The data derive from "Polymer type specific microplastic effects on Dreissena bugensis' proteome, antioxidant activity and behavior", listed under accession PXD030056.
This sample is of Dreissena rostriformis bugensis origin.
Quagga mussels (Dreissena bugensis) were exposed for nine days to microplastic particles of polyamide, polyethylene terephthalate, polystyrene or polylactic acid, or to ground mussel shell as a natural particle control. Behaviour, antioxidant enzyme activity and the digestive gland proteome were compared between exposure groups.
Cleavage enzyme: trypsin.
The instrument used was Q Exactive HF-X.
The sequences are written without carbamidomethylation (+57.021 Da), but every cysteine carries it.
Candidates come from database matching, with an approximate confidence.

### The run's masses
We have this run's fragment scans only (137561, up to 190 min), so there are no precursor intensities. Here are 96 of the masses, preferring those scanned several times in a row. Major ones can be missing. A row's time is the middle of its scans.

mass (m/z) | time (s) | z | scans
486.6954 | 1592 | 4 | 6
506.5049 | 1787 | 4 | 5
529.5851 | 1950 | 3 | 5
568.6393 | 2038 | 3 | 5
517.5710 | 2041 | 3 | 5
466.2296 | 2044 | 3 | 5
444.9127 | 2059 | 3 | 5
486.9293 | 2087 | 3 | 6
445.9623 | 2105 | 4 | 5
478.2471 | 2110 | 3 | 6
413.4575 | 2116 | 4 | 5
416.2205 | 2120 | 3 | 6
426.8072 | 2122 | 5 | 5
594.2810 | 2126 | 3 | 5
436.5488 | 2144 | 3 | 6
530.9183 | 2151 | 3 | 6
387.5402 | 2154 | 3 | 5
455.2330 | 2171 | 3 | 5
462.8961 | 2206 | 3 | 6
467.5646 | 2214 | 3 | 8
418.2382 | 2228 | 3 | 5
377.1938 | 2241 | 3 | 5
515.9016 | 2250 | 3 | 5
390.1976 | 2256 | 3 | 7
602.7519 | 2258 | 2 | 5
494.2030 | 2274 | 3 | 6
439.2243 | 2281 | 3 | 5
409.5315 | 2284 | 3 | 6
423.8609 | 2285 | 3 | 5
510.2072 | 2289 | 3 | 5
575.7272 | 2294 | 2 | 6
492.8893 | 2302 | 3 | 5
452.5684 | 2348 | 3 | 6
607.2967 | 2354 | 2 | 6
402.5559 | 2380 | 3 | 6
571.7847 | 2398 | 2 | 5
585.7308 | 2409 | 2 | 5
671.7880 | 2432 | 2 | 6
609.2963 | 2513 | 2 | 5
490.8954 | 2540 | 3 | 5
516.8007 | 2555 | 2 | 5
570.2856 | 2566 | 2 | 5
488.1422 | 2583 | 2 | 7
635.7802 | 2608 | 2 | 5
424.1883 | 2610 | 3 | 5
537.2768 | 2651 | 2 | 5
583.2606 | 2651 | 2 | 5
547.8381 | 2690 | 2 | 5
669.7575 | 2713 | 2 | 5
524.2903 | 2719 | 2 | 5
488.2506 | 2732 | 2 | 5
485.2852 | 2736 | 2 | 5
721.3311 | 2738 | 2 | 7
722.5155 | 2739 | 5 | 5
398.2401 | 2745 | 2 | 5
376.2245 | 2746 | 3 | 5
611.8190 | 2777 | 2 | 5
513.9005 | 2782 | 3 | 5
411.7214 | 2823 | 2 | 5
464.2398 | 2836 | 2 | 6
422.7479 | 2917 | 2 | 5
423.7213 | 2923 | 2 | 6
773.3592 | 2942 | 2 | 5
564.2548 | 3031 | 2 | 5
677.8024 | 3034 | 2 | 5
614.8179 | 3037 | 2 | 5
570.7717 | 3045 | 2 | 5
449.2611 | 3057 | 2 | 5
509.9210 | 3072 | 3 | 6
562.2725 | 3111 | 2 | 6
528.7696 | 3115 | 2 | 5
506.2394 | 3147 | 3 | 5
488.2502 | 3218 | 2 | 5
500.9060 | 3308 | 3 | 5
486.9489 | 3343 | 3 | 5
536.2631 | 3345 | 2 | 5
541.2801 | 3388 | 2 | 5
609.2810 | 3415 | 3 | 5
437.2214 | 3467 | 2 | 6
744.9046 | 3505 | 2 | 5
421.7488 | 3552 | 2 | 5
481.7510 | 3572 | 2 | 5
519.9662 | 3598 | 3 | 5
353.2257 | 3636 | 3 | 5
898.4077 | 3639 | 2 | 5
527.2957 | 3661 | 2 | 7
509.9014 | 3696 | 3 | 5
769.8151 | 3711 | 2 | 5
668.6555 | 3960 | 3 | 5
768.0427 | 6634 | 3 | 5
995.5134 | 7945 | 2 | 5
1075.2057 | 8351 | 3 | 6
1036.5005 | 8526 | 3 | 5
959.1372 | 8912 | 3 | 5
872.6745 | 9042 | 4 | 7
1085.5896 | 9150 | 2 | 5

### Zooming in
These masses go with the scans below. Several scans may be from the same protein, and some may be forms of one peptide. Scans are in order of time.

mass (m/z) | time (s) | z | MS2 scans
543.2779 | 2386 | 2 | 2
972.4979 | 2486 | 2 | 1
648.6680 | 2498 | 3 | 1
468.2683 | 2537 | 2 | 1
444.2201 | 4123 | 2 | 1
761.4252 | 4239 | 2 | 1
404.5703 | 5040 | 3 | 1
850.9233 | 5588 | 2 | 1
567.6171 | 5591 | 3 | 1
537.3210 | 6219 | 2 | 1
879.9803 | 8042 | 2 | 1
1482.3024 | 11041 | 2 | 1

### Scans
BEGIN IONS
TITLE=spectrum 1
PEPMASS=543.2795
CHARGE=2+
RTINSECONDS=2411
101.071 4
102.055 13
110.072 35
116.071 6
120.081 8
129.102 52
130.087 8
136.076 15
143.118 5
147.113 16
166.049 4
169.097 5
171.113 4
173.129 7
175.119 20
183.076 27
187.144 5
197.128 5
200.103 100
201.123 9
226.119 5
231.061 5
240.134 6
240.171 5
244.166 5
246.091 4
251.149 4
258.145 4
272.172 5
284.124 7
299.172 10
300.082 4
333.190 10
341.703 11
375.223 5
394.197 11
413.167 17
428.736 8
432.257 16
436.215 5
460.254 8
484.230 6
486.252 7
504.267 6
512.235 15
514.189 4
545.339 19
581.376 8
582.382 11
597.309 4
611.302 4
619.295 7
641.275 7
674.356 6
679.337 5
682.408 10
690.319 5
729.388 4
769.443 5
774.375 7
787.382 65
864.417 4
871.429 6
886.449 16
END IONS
Putative peptide: AQVPADEVEK (0.99)
Identified fragments: 147.113 (y1), 375.223 (y3), 504.267 (y4), 619.295 (y5), 787.382 (y7), 394.197 (y7^2), 886.449 (y8), 200.103 (b2), 299.172 (b3), 129.102 (y1-H2O), 130.087 (y1-NH3), 258.145 (y2-H2O), 486.252 (y4-H2O), 183.076 (b2-NH3), 284.124 (internal-PAD), 413.167 (internal-PADE), 512.235 (internal-PADEV), 641.275 (internal-PADEVE), 101.071 (imm. Q), 102.055 (imm. E)

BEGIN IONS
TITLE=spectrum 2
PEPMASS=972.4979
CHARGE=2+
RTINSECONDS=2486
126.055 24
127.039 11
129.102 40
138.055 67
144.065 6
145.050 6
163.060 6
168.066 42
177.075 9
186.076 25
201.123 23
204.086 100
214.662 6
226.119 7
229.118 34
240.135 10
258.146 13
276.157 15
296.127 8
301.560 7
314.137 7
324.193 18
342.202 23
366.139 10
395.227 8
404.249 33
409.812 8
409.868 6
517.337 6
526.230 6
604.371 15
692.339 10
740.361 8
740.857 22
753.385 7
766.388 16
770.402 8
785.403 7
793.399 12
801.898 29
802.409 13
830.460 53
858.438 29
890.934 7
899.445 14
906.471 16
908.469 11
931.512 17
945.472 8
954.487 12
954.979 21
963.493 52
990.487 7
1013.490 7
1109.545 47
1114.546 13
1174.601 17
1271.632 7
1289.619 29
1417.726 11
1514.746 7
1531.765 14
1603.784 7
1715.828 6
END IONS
Putative peptide: EVLANKDNETPESIKEK (0.99)
Identified fragments: 276.157 (y2), 404.249 (y3), 517.337 (y4), 604.371 (y5), 830.460 (y7), 931.512 (y8), 1174.601 (y10), 1289.619 (y11), 1417.726 (y12), 1531.765 (y13), 766.388 (y13^2), 801.898 (y14^2), 858.438 (y15^2), 229.118 (b2), 342.202 (b3), 770.402 (b7), 1013.490 (b9), 1114.546 (b10), 899.445 (b16^2), 129.102 (y1-H2O), 258.146 (y2-H2O), 1271.632 (y11-H2O), 1514.746 (y13-NH3), 793.399 (y14-NH3^2), 324.193 (b3-H2O), 395.227 (b4-H2O), 753.385 (b7-NH3), 890.934 (b16-NH3^2), 201.123 (a2), 963.493 (precursor-H2O^2), 296.127 (internal-PES-H2O), 314.137 (internal-PES)

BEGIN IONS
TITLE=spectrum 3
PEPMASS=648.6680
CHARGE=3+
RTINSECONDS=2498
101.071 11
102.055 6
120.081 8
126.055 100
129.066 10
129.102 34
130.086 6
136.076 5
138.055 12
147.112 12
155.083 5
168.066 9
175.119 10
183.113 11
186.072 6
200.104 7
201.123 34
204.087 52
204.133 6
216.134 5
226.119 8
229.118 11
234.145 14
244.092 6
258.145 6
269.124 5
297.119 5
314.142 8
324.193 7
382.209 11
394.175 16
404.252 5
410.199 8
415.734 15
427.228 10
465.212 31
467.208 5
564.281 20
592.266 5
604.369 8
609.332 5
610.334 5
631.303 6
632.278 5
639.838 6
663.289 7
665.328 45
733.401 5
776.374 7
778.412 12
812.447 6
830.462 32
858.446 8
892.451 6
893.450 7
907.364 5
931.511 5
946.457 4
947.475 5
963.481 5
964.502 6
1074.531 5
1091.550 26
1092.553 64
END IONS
The same neutral mass as scan 2, in a different charge state and at about the same time. Shared peaks include scan 2's b2, y3, y5, y7, y8 and y15^2.
Putative peptide: EVLANKDNETPESIKEK (0.90)
Identified fragments: 147.112 (y1), 404.252 (y3), 604.369 (y5), 733.401 (y6), 830.462 (y7), 415.734 (y7^2), 931.511 (y8), 858.446 (y15^2), 229.118 (b2), 129.102 (y1-H2O), 130.086 (y1-NH3), 258.145 (y2-H2O), 812.447 (y7-H2O), 324.193 (b3-H2O), 102.055 (a1), 201.123 (a2)

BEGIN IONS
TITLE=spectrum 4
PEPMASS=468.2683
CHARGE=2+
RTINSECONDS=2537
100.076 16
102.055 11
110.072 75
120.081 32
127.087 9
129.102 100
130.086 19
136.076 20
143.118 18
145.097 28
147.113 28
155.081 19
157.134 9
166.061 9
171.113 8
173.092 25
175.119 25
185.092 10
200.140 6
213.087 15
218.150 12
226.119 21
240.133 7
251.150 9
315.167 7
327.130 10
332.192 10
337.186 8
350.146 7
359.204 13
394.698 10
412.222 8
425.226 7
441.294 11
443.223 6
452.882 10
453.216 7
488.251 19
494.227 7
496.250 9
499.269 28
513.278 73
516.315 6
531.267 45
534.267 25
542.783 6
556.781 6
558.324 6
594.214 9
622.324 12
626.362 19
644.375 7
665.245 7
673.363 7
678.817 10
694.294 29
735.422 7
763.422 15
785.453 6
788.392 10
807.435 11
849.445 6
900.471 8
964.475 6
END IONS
Putative peptide: none found
Seems to contain ions of: RLQDIHPDHEDAINAK, charge 4, m/z 468.74; its peaks: 147.113 (y1), 218.150 (y2), 332.192 (y3), 513.278 (b4), 516.315 (y5), 626.362 (b5), 763.422 (b6)

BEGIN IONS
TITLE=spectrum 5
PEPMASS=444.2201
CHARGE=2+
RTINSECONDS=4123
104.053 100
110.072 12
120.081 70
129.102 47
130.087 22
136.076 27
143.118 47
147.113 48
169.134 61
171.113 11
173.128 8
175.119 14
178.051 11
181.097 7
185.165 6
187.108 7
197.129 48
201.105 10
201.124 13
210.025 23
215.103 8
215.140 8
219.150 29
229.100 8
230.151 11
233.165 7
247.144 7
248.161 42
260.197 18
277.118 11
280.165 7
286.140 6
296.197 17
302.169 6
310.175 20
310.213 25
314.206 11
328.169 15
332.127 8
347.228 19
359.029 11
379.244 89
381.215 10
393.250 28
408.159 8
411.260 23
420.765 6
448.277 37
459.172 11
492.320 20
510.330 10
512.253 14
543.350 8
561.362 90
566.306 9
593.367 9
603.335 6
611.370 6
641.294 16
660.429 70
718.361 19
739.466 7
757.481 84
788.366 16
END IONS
Putative peptide: VFEMAYK (0.99)
Identified fragments: 147.113 (y1), 310.175 (y2), 381.215 (y3), 512.253 (y4), 641.294 (y5), 788.366 (y6), 247.144 (b2), 129.102 (y1-H2O), 130.087 (y1-NH3), 219.150 (a2), 332.127 (internal-EMA), 408.159 (internal-FEM), 104.053 (imm. M), 120.081 (imm. F), 136.076 (imm. Y)

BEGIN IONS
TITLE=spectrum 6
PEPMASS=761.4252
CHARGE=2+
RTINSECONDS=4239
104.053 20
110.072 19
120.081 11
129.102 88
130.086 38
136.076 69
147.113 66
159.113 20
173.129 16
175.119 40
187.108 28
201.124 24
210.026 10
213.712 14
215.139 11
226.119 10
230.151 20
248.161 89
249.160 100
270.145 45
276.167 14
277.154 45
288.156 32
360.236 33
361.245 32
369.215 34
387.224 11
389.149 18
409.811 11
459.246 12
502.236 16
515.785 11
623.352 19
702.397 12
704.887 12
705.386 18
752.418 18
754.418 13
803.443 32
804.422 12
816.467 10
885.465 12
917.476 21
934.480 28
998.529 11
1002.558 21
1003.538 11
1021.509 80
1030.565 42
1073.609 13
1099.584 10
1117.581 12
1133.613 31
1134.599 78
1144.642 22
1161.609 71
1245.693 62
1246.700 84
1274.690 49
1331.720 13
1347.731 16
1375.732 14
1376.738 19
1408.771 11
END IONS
Putative peptide: IYTATRPNLMLTK (0.99)
Identified fragments: 147.113 (y1), 248.161 (y2), 361.245 (y3), 816.467 (y7), 1073.609 (y9), 1144.642 (y10), 1245.693 (y11), 623.352 (y11^2), 1408.771 (y12), 704.887 (y12^2), 277.154 (b2), 803.443 (b7), 917.476 (b8), 459.246 (b8^2), 1030.565 (b9), 515.785 (b9^2), 1161.609 (b10), 1274.690 (b11), 1375.732 (b12), 129.102 (y1-H2O), 130.086 (y1-NH3), 230.151 (y2-H2O), 702.397 (y6-NH3), 249.160 (a2), 1133.613 (a10), 1246.700 (a11), 752.418 (precursor-H2O^2), 215.139 (internal-LT), 104.053 (imm. M), 136.076 (imm. Y), 705.386 (y12^2 iso1), 1376.738 (b12 iso1)

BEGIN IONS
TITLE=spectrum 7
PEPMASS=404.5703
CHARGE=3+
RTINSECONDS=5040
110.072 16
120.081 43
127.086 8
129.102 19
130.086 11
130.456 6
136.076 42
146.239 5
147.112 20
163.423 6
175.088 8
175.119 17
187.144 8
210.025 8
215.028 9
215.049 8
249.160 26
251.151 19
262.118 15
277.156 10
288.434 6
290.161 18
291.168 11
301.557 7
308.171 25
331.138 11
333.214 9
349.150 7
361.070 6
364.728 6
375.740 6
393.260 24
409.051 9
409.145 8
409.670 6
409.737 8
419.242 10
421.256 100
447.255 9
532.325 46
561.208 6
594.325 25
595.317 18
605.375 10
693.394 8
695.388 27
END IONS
Putative peptide: HLGLPVFNSVK via the M+1 peak (0.99)
Identified fragments: 147.112 (y1), 333.214 (y3), 447.255 (y4), 594.325 (y5), 693.394 (y6), 251.151 (b2), 308.171 (b3), 421.256 (b4), 129.102 (y1-H2O), 130.086 (y1-NH3), 290.161 (b3-H2O), 393.260 (a4), 262.118 (internal-FN), 331.138 (internal-FNS-H2O), 349.150 (internal-FNS), 110.072 (imm. H), 120.081 (imm. F)

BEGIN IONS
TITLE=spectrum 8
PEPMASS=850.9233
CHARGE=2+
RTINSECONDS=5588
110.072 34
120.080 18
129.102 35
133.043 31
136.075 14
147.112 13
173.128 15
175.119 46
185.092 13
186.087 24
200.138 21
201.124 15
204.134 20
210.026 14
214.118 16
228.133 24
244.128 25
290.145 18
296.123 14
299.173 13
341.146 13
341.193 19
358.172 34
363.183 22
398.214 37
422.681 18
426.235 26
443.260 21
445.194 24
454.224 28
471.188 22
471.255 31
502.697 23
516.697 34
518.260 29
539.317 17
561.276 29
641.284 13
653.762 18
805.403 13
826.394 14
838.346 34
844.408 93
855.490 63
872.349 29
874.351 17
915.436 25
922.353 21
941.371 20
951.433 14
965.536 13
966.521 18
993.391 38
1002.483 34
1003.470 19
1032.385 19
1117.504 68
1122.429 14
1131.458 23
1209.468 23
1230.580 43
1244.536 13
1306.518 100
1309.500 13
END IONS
Putative peptide: SGVNLIDSAPWYGHGK (0.99)
Identified fragments: 147.112 (y1), 204.134 (y2), 341.193 (y3), 398.214 (y4), 561.276 (y5), 844.408 (y7), 1002.483 (y9), 1117.504 (y10), 1230.580 (y11), 244.128 (b3), 358.172 (b4), 471.255 (b5), 129.102 (y1-H2O), 341.146 (b4-NH3), 454.224 (b5-NH3), 443.260 (a5), 641.284 (internal-PWYGH), 110.072 (imm. H), 136.075 (imm. Y)

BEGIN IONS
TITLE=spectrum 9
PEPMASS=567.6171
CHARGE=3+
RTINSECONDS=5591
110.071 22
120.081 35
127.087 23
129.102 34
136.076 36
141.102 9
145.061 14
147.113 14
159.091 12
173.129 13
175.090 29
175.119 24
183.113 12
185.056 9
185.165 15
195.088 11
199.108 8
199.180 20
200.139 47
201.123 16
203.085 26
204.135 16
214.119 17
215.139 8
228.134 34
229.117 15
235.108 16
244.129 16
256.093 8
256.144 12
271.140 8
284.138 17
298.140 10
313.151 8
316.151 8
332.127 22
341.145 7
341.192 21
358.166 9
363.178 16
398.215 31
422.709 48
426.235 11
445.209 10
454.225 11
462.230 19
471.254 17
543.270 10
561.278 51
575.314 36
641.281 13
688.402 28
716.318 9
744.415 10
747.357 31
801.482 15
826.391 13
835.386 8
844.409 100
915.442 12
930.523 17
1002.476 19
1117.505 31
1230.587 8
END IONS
The same neutral mass as scan 8, at another charge and at about the same time. Shared peaks include scan 8's y2, y3, y4, y5, y7, y9, y10 and y11.
Putative peptide: SGVNLIDSAPWYGHGK (0.99)
Identified fragments: 147.113 (y1), 204.135 (y2), 341.192 (y3), 398.215 (y4), 561.278 (y5), 747.357 (y6), 844.409 (y7), 422.709 (y7^2), 915.442 (y8), 1002.476 (y9), 1117.505 (y10), 1230.587 (y11), 145.061 (b2), 244.129 (b3), 358.166 (b4), 471.254 (b5), 129.102 (y1-H2O), 341.145 (b4-NH3), 454.225 (b5-NH3), 195.088 (internal-GH), 200.139 (internal-NL-CO), 201.123 (internal-ID-CO), 214.119 (internal-VN), 228.134 (internal-NL), 229.117 (internal-ID), 256.144 (internal-PW-CO), 271.140 (internal-GVN), 284.138 (internal-PW), 298.140 (internal-IDS-H2O), 316.151 (internal-IDS), 641.281 (internal-PWYGH), 110.071 (imm. H), 136.076 (imm. Y), 159.091 (imm. W)
Probable second peptide in the scan: AMELILTADR, charge 2, m/z 566.81; its peaks: 175.119 (y1), 203.085 (b2), 332.127 (b3), 445.209 (b4), 462.230 (y4), 575.314 (y5), 688.402 (y6), 801.482 (y7), 930.523 (y8)

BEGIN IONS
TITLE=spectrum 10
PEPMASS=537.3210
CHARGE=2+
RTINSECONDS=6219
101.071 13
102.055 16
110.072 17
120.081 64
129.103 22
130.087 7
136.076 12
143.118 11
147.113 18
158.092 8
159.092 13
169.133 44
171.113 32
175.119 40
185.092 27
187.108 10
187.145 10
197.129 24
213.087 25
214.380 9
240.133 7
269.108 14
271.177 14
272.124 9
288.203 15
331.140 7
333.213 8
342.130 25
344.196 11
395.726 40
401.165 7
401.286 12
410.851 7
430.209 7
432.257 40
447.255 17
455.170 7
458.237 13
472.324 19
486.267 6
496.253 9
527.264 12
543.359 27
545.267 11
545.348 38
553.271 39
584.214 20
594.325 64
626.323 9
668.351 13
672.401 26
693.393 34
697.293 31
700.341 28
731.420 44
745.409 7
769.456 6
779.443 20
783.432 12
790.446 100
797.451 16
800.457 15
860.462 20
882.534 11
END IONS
Putative peptide: LGLPVFNSVK (0.99)
Identified fragments: 147.113 (y1), 333.213 (y3), 447.255 (y4), 594.325 (y5), 693.393 (y6), 790.446 (y7), 395.726 (y7^2), 171.113 (b2), 129.103 (y1-H2O), 130.087 (y1-NH3), 143.118 (a2), 344.196 (internal-PVF), 458.237 (internal-PVFN), 545.267 (internal-PVFNS), 120.081 (imm. F)

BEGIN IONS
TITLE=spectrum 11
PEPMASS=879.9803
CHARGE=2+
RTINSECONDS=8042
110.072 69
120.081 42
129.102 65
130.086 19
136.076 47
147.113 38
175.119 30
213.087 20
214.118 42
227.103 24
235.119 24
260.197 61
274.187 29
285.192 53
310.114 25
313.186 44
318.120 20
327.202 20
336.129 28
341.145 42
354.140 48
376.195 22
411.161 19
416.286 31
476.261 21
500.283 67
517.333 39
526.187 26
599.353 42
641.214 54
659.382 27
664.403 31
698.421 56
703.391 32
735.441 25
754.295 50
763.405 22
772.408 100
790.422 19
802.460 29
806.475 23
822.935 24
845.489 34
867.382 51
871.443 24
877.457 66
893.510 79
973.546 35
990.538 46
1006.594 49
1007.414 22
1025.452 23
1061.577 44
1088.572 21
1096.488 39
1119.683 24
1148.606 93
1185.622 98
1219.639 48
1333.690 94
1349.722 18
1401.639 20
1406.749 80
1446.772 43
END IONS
Putative peptide: unassigned

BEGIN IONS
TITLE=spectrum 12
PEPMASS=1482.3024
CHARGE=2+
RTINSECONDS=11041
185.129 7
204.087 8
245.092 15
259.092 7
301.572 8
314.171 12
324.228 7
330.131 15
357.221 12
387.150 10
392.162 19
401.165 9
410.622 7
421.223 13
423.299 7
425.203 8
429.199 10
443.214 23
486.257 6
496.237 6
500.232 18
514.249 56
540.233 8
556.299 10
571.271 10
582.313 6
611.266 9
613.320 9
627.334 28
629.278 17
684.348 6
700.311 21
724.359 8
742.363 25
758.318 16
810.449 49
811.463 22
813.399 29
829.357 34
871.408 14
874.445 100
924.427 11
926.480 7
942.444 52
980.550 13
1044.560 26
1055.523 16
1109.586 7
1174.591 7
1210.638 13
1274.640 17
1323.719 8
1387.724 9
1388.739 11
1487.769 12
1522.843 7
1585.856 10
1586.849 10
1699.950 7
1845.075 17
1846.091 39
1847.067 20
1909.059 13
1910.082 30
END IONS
Putative peptide: AIEEAIDAEIPLIVVITEGIPQQDMVR via the M+1 peak (0.65); alternatively AIEEAIDAEIPLIVVITEGIPQ[Deamidated]QDMVR (0.10); alternatively AIEEAIDAEIPLIVVITEGIPQQ[Deamidated]DMVR (0.10)
Deamidation and a 13C precursor both add about 1 Da.
Identified fragments for the first candidate: 185.129 (b2), 314.171 (b3), 443.214 (b4), 514.249 (b5), 627.334 (b6), 742.363 (b7), 813.399 (b8), 942.444 (b9), 1055.523 (b10), 425.203 (b4-H2O), 496.237 (b5-H2O), 724.359 (b7-H2O), 924.427 (b9-H2O), 486.257 (a5), 324.228 (internal-IPL), 330.131 (internal-EEA), 423.299 (internal-PLIV), 429.199 (internal-EAID)

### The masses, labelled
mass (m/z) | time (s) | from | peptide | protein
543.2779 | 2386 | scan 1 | AQVPADEVEK | Uncharacterized protein (A0A9D4EY43)
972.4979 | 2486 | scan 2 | EVLANKDNETPESIKEK | Uncharacterized protein (A0A9D4EY43)
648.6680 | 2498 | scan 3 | EVLANKDNETPESIKEK | Uncharacterized protein (A0A9D4EY43)
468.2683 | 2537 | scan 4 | unknown | -
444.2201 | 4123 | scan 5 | VFEMAYK | Uncharacterized protein (A0A9D4EY43)
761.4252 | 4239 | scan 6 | IYTATRPNLMLTK | Succinate--CoA ligase [ADP/GDP-forming] subunit alpha, mitochondrial (A0A9D4IWB7)
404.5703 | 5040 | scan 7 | HLGLPVFNSVK via the M+1 peak | Succinate--CoA ligase [ADP/GDP-forming] subunit alpha, mitochondrial (A0A9D4IWB7)
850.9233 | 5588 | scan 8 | SGVNLIDSAPWYGHGK | NADP-dependent oxidoreductase domain-containing protein (A0A9D4C965)
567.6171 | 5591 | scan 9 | SGVNLIDSAPWYGHGK | NADP-dependent oxidoreductase domain-containing protein (A0A9D4C965)
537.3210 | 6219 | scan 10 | LGLPVFNSVK | Succinate--CoA ligase [ADP/GDP-forming] subunit alpha, mitochondrial (A0A9D4IWB7)
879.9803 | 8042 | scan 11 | unknown | -
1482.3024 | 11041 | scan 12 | AIEEAIDAEIPLIVVITEGIPQQDMVR via the M+1 peak (uncertain) | Succinate--CoA ligase [ADP/GDP-forming] subunit alpha, mitochondrial (A0A9D4IWB7)

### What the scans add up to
- Scans 1, 2, 3 and 5: 3 peptides of Uncharacterized protein (DPMN_167084, A0A9D4EY43, Dreissena polymorpha). These scans cover residues 603-612, 622-638 and 649-655 of its 686 residues.
- Scans 6, 7, 10 and 12: 4 peptides of Succinate--CoA ligase [ADP/GDP-forming] subunit alpha, mitochondrial (DPMN_165369, A0A9D4IWB7, Dreissena polymorpha). These scans cover residues 21-33, 74-84 and 107-133 of its 325 residues.